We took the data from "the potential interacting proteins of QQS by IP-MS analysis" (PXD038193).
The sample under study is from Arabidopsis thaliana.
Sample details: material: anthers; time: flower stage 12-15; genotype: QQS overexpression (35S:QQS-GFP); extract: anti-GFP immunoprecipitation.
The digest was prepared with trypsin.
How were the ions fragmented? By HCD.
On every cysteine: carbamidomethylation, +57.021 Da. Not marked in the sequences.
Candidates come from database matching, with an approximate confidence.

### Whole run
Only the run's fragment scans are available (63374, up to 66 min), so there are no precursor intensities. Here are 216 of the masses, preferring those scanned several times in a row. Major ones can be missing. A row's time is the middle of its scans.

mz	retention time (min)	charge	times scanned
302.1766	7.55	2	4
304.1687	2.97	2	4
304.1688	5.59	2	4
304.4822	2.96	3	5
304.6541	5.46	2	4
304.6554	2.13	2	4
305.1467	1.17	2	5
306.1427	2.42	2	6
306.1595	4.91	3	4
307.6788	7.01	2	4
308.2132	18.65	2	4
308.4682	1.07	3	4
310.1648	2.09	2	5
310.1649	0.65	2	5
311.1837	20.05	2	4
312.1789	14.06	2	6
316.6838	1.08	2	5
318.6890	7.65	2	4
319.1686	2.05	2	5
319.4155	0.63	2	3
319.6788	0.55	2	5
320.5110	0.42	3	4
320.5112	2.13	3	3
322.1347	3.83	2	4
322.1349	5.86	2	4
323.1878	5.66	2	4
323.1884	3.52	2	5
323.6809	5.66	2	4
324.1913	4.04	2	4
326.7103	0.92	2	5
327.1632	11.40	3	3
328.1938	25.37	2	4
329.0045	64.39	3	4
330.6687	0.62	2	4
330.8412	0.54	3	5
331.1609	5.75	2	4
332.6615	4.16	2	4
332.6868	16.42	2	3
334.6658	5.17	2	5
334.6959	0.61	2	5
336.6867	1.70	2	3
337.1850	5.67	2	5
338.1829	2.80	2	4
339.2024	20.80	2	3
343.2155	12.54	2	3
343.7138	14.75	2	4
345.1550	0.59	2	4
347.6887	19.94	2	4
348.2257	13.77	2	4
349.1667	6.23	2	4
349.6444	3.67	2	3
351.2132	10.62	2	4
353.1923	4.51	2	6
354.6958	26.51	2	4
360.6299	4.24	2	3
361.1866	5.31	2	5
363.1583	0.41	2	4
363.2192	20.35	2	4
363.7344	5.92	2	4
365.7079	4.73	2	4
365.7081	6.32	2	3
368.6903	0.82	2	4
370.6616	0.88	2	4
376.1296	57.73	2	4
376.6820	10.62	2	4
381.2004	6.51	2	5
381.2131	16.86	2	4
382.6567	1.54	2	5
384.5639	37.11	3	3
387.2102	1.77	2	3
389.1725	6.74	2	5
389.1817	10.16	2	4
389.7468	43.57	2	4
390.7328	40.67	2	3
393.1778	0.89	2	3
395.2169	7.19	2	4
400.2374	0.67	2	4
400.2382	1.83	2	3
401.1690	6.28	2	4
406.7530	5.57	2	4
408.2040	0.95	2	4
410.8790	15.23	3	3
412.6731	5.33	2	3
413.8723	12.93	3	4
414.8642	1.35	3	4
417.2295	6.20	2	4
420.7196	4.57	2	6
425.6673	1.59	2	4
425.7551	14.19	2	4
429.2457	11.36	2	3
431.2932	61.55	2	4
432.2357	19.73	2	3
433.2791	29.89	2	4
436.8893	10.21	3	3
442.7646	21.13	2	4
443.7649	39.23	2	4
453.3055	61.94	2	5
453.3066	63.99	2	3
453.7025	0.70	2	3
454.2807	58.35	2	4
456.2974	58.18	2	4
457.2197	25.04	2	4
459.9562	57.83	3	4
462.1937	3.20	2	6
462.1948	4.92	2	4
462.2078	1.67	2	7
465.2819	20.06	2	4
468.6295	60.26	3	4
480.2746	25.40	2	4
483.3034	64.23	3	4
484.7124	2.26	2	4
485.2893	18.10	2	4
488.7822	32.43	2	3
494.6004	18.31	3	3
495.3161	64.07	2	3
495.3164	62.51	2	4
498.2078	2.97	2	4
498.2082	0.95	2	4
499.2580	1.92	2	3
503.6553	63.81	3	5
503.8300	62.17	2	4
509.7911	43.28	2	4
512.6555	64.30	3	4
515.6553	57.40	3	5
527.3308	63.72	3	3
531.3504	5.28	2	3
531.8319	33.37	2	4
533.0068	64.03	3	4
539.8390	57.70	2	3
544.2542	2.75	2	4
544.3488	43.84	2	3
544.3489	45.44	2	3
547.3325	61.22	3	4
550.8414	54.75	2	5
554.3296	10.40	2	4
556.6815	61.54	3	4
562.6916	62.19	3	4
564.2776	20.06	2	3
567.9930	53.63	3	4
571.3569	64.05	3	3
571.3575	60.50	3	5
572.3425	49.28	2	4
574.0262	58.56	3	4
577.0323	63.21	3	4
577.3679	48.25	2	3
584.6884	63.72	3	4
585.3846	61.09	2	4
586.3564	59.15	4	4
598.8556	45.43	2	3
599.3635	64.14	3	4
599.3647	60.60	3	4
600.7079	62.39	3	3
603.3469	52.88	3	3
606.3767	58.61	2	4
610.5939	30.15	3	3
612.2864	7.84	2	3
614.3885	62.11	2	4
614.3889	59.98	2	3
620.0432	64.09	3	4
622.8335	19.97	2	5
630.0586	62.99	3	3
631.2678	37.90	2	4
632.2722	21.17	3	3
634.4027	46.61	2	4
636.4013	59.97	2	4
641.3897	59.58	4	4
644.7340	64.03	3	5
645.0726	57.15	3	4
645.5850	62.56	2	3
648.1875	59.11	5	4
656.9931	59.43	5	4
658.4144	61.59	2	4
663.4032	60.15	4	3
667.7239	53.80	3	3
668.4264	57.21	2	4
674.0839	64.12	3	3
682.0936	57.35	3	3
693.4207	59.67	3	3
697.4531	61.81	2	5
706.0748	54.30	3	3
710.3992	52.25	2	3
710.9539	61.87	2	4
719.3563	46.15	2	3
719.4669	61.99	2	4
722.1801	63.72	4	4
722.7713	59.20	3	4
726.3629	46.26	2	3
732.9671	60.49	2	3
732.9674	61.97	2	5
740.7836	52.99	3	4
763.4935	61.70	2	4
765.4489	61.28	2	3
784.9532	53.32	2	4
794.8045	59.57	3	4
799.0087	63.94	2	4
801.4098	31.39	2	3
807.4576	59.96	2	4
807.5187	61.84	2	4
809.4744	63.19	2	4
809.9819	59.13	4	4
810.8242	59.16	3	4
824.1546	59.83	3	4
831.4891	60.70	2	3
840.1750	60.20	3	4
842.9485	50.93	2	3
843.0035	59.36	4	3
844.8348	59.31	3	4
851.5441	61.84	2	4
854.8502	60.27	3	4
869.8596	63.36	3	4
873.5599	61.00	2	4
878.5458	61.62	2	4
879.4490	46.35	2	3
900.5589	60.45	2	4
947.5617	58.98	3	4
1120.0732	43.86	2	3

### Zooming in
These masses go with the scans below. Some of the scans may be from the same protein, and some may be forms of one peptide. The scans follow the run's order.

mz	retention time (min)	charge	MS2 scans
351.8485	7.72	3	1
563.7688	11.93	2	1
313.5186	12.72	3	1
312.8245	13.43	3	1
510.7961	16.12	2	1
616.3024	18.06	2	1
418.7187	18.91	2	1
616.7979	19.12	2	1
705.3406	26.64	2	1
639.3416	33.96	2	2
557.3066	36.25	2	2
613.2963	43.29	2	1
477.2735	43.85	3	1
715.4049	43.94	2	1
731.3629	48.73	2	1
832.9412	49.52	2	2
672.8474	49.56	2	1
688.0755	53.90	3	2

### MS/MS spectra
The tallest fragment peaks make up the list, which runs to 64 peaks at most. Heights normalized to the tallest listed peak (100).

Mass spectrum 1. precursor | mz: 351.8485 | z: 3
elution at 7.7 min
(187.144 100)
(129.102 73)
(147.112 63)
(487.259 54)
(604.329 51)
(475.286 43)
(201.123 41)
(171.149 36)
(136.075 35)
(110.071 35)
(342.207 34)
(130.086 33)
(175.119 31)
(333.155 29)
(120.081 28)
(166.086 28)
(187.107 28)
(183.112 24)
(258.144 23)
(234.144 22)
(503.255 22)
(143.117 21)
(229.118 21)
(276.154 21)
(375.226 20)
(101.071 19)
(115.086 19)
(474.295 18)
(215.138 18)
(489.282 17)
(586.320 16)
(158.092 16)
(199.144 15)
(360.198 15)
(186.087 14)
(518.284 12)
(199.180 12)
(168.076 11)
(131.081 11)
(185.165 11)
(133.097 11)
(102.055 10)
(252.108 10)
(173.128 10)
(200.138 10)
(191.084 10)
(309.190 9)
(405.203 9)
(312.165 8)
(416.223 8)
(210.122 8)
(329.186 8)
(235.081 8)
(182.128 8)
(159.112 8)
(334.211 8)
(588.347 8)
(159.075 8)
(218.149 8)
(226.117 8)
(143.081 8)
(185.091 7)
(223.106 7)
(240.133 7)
Peak annotations: 102.055 = imm(E), 110.071 = imm(H), 129.102 = y1-18, 130.086 = y1-17, 131.081 = y2^2, 147.112 = y1, 200.138 = a2, 210.122 = b2-18
Candidate peptides:
1. INHLEDANK (low)
From: T6K12.12 protein (T6K12.12, Q9M8Y2), if the peptide is right

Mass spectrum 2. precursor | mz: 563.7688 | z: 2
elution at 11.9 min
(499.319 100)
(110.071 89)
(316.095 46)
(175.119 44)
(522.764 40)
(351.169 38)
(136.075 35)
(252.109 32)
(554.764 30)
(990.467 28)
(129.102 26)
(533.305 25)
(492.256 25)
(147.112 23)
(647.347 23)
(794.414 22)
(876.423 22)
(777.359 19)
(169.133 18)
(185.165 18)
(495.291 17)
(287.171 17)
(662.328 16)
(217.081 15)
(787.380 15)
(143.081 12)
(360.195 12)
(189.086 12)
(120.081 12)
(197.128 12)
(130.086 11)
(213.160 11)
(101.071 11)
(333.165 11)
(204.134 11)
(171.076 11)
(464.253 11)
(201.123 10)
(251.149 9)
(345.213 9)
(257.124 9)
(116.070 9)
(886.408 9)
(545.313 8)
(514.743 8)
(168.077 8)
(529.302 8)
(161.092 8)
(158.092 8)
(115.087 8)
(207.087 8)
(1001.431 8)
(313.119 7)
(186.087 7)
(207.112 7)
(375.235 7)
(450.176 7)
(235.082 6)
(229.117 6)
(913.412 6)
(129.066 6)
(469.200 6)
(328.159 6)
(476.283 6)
Peak annotations: 101.071 = a1, 120.081 = imm(F), 158.092 = a2, 168.077 = b2-18, 175.119 = y1, 186.087 = b2, 316.095 = b3-17, 375.235 = y3, 476.283 = y4, 533.305 = y5, 554.764 = prec-18^2, 647.347 = y6, 794.414 = y7
Candidate peptides:
1. QGM(ox)FNGTTVR (high)
From: Probable glycerol-3-phosphate acyltransferase 8 (GPAT8, Q5XF03) (or a close relative)

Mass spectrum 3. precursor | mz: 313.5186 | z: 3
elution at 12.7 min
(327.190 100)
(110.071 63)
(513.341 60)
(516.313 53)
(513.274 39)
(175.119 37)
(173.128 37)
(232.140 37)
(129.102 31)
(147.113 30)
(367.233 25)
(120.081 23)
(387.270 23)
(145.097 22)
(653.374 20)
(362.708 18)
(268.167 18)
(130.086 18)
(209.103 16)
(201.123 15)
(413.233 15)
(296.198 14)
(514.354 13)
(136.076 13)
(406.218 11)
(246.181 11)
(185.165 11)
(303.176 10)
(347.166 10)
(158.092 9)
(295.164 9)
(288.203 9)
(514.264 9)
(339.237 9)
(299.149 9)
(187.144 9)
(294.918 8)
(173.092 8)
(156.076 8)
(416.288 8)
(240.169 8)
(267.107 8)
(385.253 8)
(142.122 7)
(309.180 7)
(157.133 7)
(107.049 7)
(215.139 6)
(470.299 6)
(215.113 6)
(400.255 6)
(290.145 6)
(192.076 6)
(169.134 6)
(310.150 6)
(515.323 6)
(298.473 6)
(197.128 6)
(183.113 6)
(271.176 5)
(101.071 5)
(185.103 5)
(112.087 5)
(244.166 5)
Peak annotations: 110.071 = imm(H), 112.087 = imm(R-17), 158.092 = y1-17, 175.119 = y1, 187.144 = a2, 197.128 = b2-18, 215.139 = b2, 268.167 = b3-18, 271.176 = y2-17, 288.203 = y2, 310.150 = internal-TAH, 327.190 = y5^2, 362.708 = y6^2, 387.270 = y3, 413.233 = y7^2, 516.313 = y4, 653.374 = y5
Candidate peptides:
1. LTAHEVLR (high)
From: Calcium-dependent protein kinase 5 (CPK5, Q38871) (or a close relative)

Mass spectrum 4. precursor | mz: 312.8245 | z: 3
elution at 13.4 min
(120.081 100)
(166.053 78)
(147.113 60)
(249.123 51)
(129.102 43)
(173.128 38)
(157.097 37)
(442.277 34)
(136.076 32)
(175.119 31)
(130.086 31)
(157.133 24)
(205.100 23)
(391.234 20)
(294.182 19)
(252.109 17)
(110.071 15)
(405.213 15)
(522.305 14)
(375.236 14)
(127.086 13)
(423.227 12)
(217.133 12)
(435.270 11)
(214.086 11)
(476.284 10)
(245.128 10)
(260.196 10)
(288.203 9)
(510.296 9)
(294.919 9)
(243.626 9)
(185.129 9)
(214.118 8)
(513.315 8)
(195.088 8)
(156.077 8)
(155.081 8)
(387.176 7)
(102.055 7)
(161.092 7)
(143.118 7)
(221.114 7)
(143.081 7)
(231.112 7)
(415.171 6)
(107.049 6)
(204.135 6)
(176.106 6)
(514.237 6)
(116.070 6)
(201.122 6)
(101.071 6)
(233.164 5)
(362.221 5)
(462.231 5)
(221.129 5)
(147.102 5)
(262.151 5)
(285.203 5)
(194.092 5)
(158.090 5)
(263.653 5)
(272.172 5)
Peak annotations: 102.055 = imm(E), 110.071 = imm(H), 120.081 = imm(F), 129.102 = y1-18, 130.086 = y1-17, 136.076 = imm(Y), 147.113 = y1, 195.088 = b2, 252.109 = b3, 294.182 = y2, 387.176 = a4, 405.213 = y3-18, 415.171 = b4, 423.227 = y3, 514.237 = b5
Candidate peptides:
1. GHGYVEFK (fairly high)
From: Serine/arginine-rich splicing factor SR45 (SR45, Q9SEE9)

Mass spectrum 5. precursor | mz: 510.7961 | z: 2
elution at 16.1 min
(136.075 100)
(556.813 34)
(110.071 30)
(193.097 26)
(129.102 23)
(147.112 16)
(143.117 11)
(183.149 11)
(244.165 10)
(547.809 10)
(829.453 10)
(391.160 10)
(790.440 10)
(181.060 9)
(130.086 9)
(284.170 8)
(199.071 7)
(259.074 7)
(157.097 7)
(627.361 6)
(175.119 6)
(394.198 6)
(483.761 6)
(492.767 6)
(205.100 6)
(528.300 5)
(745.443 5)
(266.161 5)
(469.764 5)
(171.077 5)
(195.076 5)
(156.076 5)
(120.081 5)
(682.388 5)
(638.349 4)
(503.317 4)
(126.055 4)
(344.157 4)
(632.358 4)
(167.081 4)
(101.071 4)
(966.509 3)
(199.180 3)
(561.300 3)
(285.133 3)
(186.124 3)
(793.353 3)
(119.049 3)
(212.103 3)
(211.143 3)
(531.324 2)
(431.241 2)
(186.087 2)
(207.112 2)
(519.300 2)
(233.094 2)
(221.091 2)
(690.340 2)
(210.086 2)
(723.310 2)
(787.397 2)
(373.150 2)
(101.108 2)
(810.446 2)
Peak annotations: 101.071 = imm(Q), 101.108 = imm(K), 129.102 = y1-18, 130.086 = y1-17, 147.112 = y1, 183.149 = a2, 211.143 = b2, 244.165 = y2, 682.388 = y6, 810.446 = y7
Candidate peptides:
1. PIQNPNIPK (low)
From: Pentatricopeptide repeat-containing protein At3g49240, mitochondrial (EMB1796, Q9M3A8), if the peptide is right

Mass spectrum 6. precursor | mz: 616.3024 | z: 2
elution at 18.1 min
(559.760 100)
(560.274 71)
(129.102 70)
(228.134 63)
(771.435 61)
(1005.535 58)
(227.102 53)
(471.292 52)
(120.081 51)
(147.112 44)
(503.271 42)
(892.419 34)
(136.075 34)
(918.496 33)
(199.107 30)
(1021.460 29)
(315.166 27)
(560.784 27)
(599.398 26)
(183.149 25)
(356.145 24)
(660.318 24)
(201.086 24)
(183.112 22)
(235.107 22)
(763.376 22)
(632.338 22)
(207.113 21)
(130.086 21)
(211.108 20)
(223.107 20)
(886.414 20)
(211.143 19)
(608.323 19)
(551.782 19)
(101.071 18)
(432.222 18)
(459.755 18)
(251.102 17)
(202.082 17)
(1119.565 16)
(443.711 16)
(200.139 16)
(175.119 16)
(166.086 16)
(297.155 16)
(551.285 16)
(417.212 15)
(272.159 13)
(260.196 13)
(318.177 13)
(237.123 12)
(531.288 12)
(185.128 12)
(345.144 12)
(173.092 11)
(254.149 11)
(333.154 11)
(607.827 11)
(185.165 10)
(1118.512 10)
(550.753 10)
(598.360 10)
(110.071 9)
Peak annotations: 129.102 = y1-18, 130.086 = y1-17, 147.112 = y1, 183.149 = a2, 211.143 = b2, 297.155 = internal-TVN-18, 315.166 = internal-TVN, 318.177 = y4, 356.145 = internal-PEE, 432.222 = y5, 531.288 = y6, 550.753 = y11-18^2, 559.760 = y11^2, 632.338 = y7, 763.376 = y8, 892.419 = y9, 1021.460 = y10, 1118.512 = y11
Candidate peptides:
1. LPEEMTVNGGGK (high)
From: Probable glycerol-3-phosphate acyltransferase 8 (GPAT8, Q5XF03) (or a close relative)

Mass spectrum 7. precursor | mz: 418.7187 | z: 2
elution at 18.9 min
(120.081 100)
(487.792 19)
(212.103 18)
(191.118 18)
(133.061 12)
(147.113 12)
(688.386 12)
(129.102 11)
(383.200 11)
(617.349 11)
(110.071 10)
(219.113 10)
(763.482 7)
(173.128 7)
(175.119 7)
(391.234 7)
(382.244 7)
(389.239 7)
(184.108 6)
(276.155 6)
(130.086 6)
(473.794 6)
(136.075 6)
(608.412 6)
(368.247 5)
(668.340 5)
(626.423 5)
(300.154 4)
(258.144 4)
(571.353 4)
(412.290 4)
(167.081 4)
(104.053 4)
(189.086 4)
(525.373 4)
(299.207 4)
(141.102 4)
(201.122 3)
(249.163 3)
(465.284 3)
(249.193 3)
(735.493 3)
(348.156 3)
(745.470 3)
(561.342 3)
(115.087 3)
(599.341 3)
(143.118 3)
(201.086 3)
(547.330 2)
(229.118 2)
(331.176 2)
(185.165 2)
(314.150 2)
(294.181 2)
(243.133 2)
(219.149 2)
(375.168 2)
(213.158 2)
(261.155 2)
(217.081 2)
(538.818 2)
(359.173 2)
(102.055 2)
Peak annotations: 120.081 = imm(F), 129.102 = y1-18, 130.086 = y1-17, 136.075 = imm(Y), 141.102 = a2, 147.113 = y1, 294.181 = y2, 375.168 = internal-PNY, 383.200 = y6^2, 391.234 = y3, 668.340 = y5
Candidate peptides:
1. APNYPFK (medium)
From: UspA domain-containing protein (C24_LOCUS11137, A0A5S9X7V0), if the peptide is right

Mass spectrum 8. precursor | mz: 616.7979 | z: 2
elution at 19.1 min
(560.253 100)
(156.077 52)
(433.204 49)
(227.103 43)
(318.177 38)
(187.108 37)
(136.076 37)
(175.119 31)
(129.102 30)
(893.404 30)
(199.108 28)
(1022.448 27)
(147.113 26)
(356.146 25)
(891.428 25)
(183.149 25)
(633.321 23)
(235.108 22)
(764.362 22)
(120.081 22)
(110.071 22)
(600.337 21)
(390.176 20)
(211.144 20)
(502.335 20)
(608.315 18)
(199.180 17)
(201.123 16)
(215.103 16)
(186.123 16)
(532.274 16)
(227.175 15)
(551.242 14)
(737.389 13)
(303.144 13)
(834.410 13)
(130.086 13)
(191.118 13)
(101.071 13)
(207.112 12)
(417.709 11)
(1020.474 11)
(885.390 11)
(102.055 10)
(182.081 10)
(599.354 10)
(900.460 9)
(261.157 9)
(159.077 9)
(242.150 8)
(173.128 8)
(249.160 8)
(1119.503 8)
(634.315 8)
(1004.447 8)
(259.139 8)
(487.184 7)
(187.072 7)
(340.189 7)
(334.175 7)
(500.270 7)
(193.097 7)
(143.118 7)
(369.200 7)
Compared with scan 6, this peptide measures about 0.99 Da heavier. Shared peaks include scan 6's b2, y1 and y4. Moved by the same mass: scan 6's y5 to 433.204, y6 to 532.274, y7 to 633.321, y8 to 764.362, y9 to 893.404.
Peak annotations: 102.055 = imm(E), 129.102 = y1-18, 130.086 = y1-17, 147.113 = y1, 183.149 = a2, 186.123 = y2-18, 187.108 = y2-17, 211.144 = b2, 261.157 = y3, 318.177 = y4, 340.189 = b3, 356.146 = internal-PEE, 433.204 = y5, 487.184 = internal-PEEM, 532.274 = y6, 560.253 = y11^2, 633.321 = y7, 764.362 = y8, 893.404 = y9, 1022.448 = y10, 1119.503 = y11
Candidate peptides:
1. LPEEMTVN(deam)GGGK (high)
From: Probable glycerol-3-phosphate acyltransferase 8 (GPAT8, Q5XF03) (or a close relative)

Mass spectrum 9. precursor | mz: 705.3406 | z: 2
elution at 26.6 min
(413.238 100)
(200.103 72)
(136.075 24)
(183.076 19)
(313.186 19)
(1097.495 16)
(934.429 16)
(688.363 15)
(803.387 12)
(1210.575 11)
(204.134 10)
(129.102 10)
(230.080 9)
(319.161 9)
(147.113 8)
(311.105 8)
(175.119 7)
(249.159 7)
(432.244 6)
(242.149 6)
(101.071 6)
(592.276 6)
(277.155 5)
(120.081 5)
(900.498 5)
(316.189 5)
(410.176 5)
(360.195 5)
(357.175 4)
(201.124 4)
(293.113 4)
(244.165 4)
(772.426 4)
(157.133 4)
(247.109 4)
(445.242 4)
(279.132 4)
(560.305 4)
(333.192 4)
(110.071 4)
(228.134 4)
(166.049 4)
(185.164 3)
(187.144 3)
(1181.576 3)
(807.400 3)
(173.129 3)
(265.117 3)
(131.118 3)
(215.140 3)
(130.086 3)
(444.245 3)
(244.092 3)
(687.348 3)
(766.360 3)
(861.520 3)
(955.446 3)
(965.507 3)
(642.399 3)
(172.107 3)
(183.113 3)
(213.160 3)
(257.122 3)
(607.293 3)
Peak annotations: 101.071 = imm(Q), 129.102 = y1-18, 130.086 = y1-17, 136.075 = imm(Y), 147.113 = y1, 172.107 = a2, 183.076 = b2-17, 200.103 = b2, 204.134 = y2, 242.149 = internal-QL, 244.092 = internal-DGA, 249.159 = internal-LY-28, 257.122 = internal-GAQ, 277.155 = internal-LY, 313.186 = b3, 319.161 = y3, 357.175 = internal-QID, 432.244 = y4, 560.305 = y5, 607.293 = b5, 688.363 = y7, 803.387 = y8, 934.429 = y9, 1097.495 = y10, 1210.575 = y11
Candidate peptides:
1. AQLYMDGAQIDGK (high)
From: Serine/arginine-rich splicing factor SR45 (SR45, Q9SEE9)

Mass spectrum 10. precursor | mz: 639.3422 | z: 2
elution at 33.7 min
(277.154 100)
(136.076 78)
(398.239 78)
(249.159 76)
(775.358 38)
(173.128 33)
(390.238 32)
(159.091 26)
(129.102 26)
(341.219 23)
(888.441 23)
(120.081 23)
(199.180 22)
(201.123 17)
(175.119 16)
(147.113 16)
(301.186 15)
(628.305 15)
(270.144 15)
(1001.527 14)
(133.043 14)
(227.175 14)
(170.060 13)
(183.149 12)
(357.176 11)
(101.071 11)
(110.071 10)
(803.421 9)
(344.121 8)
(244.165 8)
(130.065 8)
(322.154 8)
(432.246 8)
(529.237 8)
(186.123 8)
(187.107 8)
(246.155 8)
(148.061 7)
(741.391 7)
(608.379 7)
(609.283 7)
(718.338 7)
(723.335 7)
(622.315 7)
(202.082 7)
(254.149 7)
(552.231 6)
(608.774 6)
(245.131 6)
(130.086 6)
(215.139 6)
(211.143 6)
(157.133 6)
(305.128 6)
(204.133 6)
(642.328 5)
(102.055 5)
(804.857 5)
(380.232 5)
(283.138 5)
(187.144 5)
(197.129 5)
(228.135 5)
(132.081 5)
Peak annotations: 102.055 = imm(E), 136.076 = imm(Y), 148.061 = y1, 228.135 = internal-LGG, 249.159 = a2, 277.154 = b2, 322.154 = y6-18^2, 341.219 = internal-LLGG, 344.121 = internal-GGND, 390.238 = b3, 432.246 = y4, 718.338 = y7, 775.358 = y8, 888.441 = y9, 1001.527 = y10
Candidate peptides:
1. YLLLGGNDGKVE (high)
From: Probable glycerol-3-phosphate acyltransferase 8 (GPAT8, Q5XF03) (or a close relative)

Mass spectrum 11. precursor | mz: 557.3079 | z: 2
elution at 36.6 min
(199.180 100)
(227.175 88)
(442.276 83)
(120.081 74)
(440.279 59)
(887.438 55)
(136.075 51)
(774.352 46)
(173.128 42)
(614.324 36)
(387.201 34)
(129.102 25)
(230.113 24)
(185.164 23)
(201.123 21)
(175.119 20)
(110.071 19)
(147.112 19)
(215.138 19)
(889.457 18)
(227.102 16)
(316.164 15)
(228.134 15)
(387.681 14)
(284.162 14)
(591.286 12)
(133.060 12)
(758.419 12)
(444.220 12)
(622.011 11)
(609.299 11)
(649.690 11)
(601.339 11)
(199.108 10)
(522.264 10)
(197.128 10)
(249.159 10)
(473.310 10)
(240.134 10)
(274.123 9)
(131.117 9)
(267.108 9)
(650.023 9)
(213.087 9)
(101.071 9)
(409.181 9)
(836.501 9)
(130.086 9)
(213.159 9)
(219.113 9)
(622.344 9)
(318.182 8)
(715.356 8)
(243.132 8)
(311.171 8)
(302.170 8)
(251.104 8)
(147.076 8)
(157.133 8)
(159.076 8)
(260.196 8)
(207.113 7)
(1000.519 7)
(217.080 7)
Peak annotations: 175.119 = y1, 199.180 = a2, 227.175 = b2, 387.681 = y7^2, 442.276 = y4, 444.220 = y8^2, 614.324 = y6, 774.352 = y7, 887.438 = y8, 1000.519 = y9
Candidate peptides:
1. ILLCGDPLGR (high)
From: Zinc finger CCCH domain-containing protein 64 (At5g56900, Q84WU9)

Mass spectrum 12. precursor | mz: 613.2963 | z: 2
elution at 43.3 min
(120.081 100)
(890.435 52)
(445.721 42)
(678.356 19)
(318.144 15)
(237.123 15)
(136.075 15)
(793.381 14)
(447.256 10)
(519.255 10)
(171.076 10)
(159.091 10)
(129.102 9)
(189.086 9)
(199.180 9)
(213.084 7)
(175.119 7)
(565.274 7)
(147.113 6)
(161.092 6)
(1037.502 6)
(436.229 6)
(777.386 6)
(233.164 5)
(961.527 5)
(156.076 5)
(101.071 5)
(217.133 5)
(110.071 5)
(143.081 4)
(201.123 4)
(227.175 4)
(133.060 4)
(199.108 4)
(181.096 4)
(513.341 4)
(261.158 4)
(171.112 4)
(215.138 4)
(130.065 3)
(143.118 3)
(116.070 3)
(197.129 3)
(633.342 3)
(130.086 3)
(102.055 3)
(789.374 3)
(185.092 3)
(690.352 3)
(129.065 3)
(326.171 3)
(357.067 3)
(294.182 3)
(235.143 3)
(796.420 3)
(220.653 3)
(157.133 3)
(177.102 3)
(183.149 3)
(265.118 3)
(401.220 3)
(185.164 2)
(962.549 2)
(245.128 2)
Peak annotations: 102.055 = imm(E), 120.081 = imm(F), 161.092 = a2, 171.076 = b2-18, 175.119 = y1, 185.092 = internal-PD-28, 189.086 = b2, 213.084 = internal-PD, 217.133 = internal-FP-28, 245.128 = internal-FP, 318.144 = b3-18, 326.171 = internal-PDL, 436.229 = y3, 445.721 = y7^2, 519.255 = y8^2, 565.274 = y4, 678.356 = y5, 793.381 = y6, 890.435 = y7, 1037.502 = y8
Candidate peptides:
1. STFPDLENFR (high)
From: Uncharacterized protein (DL4070W, F4JKZ9)

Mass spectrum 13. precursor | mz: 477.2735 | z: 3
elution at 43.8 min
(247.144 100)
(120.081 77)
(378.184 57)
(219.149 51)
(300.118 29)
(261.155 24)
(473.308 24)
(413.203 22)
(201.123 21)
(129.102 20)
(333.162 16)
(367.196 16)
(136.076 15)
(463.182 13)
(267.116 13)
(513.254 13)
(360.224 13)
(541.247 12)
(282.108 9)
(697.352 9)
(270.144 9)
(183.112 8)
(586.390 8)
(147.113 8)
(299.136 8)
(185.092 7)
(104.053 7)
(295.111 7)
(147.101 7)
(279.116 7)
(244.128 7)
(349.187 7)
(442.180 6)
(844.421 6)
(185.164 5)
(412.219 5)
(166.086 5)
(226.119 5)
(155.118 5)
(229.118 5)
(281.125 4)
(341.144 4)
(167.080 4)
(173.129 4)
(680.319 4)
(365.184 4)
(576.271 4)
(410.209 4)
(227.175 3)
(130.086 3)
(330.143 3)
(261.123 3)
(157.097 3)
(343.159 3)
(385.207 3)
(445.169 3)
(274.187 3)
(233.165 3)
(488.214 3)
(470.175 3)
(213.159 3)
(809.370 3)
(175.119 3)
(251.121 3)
Peak annotations: 120.081 = imm(F), 129.102 = y1-18, 130.086 = y1-17, 147.113 = y1, 201.123 = a2, 229.118 = b2, 244.128 = y2-17, 261.155 = y2, 341.144 = internal-PEN, 360.224 = y3, 473.308 = y4, 488.214 = internal-PENF, 586.390 = y5, 680.319 = b6-17, 697.352 = b6, 844.421 = b7
Candidate peptides:
1. DLKPENFLLVNK (high)
From: Calcium-dependent protein kinase 5 (CPK5, Q38871) (or a close relative)

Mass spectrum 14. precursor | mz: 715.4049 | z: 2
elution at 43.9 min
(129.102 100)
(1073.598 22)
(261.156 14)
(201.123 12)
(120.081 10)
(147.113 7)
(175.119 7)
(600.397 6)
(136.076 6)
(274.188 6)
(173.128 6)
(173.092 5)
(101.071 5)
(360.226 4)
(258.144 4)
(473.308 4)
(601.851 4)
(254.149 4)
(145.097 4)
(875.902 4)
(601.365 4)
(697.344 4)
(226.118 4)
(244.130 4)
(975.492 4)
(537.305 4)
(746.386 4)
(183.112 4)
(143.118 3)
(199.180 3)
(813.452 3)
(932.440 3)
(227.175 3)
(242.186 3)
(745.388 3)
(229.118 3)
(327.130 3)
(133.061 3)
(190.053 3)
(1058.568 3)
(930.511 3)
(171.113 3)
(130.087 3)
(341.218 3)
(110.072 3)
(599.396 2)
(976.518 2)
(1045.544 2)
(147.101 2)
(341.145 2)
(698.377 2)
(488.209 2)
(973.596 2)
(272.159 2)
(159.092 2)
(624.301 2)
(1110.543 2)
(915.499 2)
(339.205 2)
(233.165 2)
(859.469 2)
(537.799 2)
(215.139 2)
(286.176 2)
The same neutral mass as scan 13, at another charge and at about the same time. Shared peaks include scan 13's b2, b6, y1, y2, y3 and y4.
Peak annotations: 120.081 = imm(F), 129.102 = y1-18, 130.087 = y1-17, 147.113 = y1, 201.123 = a2, 229.118 = b2, 244.130 = y2-17, 261.156 = y2, 339.205 = b3-18, 341.145 = internal-PEN, 360.226 = y3, 473.308 = y4, 537.305 = y9^2, 697.344 = b6, 1073.598 = y9
Candidate peptides:
1. DLKPENFLLVNK (high)
From: Calcium-dependent protein kinase 5 (CPK5, Q38871) (or a close relative)

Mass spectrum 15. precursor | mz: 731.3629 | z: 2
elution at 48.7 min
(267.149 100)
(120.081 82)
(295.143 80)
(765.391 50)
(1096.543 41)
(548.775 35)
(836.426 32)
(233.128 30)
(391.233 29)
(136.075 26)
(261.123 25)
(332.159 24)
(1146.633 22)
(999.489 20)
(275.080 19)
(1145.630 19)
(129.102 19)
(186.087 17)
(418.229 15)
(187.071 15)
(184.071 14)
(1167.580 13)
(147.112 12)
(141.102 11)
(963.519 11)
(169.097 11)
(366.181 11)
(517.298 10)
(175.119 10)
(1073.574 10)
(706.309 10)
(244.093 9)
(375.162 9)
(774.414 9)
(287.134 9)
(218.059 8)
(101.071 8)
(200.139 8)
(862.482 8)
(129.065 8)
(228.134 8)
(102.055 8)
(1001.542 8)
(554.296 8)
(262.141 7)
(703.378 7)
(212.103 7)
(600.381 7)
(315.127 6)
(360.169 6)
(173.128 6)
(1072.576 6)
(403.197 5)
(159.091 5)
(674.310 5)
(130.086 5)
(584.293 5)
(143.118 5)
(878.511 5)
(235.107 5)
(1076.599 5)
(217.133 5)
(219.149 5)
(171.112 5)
Peak annotations: 120.081 = imm(F), 129.102 = y1-18, 130.086 = y1-17, 136.075 = imm(Y), 141.102 = internal-AP-28, 147.112 = y1, 169.097 = internal-AP, 212.103 = internal-PN, 233.128 = internal-PY-28, 235.107 = internal-YA, 261.123 = internal-PY, 267.149 = a2, 295.143 = b2, 332.159 = internal-APY, 366.181 = b3, 375.162 = internal-PNY, 391.233 = y3, 403.197 = internal-APYA, 548.775 = y9^2, 554.296 = y4, 584.293 = y10^2, 765.391 = y6, 836.426 = y7, 999.489 = y8, 1096.543 = y9, 1167.580 = y10
Candidate peptides:
1. FFAPYAPNYPFK (high)
From: UspA domain-containing protein (C24_LOCUS11137, A0A5S9X7V0)

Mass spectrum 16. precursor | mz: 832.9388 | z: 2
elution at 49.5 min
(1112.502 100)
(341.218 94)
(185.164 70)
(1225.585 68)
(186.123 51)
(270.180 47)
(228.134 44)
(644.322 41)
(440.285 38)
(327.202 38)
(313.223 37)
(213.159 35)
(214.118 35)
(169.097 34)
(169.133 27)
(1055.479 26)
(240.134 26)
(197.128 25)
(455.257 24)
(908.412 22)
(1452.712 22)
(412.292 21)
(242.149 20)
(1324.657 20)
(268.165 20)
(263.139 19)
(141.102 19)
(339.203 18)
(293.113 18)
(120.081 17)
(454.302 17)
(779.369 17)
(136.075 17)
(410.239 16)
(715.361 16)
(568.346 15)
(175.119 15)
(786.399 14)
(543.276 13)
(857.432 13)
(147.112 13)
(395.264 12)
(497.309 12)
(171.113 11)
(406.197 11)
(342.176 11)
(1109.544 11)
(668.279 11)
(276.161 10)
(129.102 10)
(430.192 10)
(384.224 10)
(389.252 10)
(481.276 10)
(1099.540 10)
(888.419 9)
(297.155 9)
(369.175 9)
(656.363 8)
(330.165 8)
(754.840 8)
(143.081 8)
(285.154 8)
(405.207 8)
Peak annotations: 120.081 = imm(F), 171.113 = internal-IG, 175.119 = y1, 185.164 = a2, 213.159 = b2, 228.134 = internal-GAV, 242.149 = internal-IGA, 270.180 = b3, 313.223 = a4, 341.218 = b4, 389.252 = y3, 412.292 = a5, 440.285 = b5, 779.369 = y6, 908.412 = y7, 1055.479 = y8, 1112.502 = y9, 1225.585 = y10, 1324.657 = y11, 1452.712 = y13
Candidate peptides:
1. VIGAVLGFECTELTR (high)
From: Probable glycerol-3-phosphate acyltransferase 8 (GPAT8, Q5XF03)

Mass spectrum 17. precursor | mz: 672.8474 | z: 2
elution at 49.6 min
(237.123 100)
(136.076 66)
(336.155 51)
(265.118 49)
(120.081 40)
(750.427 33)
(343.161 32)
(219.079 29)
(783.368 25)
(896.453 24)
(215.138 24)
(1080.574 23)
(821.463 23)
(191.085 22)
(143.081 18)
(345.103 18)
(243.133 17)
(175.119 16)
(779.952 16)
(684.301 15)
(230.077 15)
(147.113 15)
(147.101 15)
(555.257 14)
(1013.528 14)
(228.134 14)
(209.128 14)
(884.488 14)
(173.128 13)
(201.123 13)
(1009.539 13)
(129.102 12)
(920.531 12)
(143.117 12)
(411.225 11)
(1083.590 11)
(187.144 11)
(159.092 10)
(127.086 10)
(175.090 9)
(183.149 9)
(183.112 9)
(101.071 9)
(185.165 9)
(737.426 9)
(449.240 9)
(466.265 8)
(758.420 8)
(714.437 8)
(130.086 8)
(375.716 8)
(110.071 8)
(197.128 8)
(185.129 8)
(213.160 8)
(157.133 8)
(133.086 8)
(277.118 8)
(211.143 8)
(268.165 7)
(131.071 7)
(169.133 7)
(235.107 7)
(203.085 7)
Peak annotations: 120.081 = imm(F), 129.102 = y1-18, 130.086 = y1-17, 136.076 = imm(Y), 147.113 = y1, 157.133 = internal-AL-28, 185.129 = internal-AL, 185.165 = internal-LV-28, 213.160 = internal-LV, 235.107 = internal-YA, 237.123 = a2, 265.118 = b2, 336.155 = b3, 449.240 = b4, 555.257 = y4, 684.301 = y5, 783.368 = y6, 896.453 = y7, 1009.539 = y8, 1080.574 = y9
Candidate peptides:
1. TYALLVECFTK (high)
From: T6K12.12 protein (T6K12.12, Q9M8Y2)

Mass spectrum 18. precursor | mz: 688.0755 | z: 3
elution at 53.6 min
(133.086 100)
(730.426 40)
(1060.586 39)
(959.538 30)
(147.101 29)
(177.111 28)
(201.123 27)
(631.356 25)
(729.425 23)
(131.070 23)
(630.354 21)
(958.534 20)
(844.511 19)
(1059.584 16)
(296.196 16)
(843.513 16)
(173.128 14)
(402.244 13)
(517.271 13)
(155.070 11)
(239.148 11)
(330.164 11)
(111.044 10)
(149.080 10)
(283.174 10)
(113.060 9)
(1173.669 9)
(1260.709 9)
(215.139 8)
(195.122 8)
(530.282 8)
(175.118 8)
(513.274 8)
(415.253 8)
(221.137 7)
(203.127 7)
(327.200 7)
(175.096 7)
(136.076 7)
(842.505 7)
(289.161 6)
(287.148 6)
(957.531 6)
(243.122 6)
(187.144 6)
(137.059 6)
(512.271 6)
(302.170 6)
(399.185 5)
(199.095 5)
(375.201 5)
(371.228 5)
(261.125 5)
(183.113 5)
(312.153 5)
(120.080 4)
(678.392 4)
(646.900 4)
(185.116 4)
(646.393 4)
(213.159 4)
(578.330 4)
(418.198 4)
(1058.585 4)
Peak annotations: no ion series assigned
Candidate peptides: no peptide assigned

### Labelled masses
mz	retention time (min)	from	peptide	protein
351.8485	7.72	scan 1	INHLEDANK (only a guess)	T6K12.12, if the peptide is right
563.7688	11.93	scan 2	QGM(ox)FNGTTVR	GPAT8 (or a close relative)
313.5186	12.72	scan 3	LTAHEVLR	CPK5 (or a close relative)
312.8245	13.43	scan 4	GHGYVEFK	SR45
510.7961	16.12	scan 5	PIQNPNIPK (uncertain)	EMB1796, if the peptide is right
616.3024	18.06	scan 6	LPEEMTVNGGGK	GPAT8 (or a close relative)
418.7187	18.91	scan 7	APNYPFK (uncertain)	UspA domain-containing protein (A0A5S9X7V0), if the peptide is right
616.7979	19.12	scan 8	LPEEMTVN(deam)GGGK	GPAT8 (or a close relative)
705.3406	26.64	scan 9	AQLYMDGAQIDGK	SR45
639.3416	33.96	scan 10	YLLLGGNDGKVE	GPAT8 (or a close relative)
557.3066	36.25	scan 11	ILLCGDPLGR	At5g56900
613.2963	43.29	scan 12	STFPDLENFR	Uncharacterized protein (F4JKZ9)
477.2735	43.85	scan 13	DLKPENFLLVNK	CPK5 (or a close relative)
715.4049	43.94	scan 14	DLKPENFLLVNK	CPK5 (or a close relative)
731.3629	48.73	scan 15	FFAPYAPNYPFK	UspA domain-containing protein (A0A5S9X7V0)
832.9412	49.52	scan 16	VIGAVLGFECTELTR	GPAT8
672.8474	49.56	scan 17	TYALLVECFTK	T6K12.12
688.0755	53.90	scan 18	not assigned	-

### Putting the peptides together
- Scans 2, 6, 8, 10 and 16: 4 peptides of Probable glycerol-3-phosphate acyltransferase 8 (GPAT8, Q5XF03). These scans cover residues 406-415, 441-452, 464-478 and 482-493 of its 500 residues. 3 of the peptides could also come from a close relative.
- Scans 3, 13 and 14: 2 peptides of Calcium-dependent protein kinase 5 (CPK5, Q38871). These scans cover residues 221-232 and 344-351 of its 556 residues. Each could also come from a close relative.
- Scans 4 and 9: 2 peptides of Serine/arginine-rich splicing factor SR45 (SR45, Q9SEE9). These scans cover residues 140-147 and 155-167 of its 414 residues.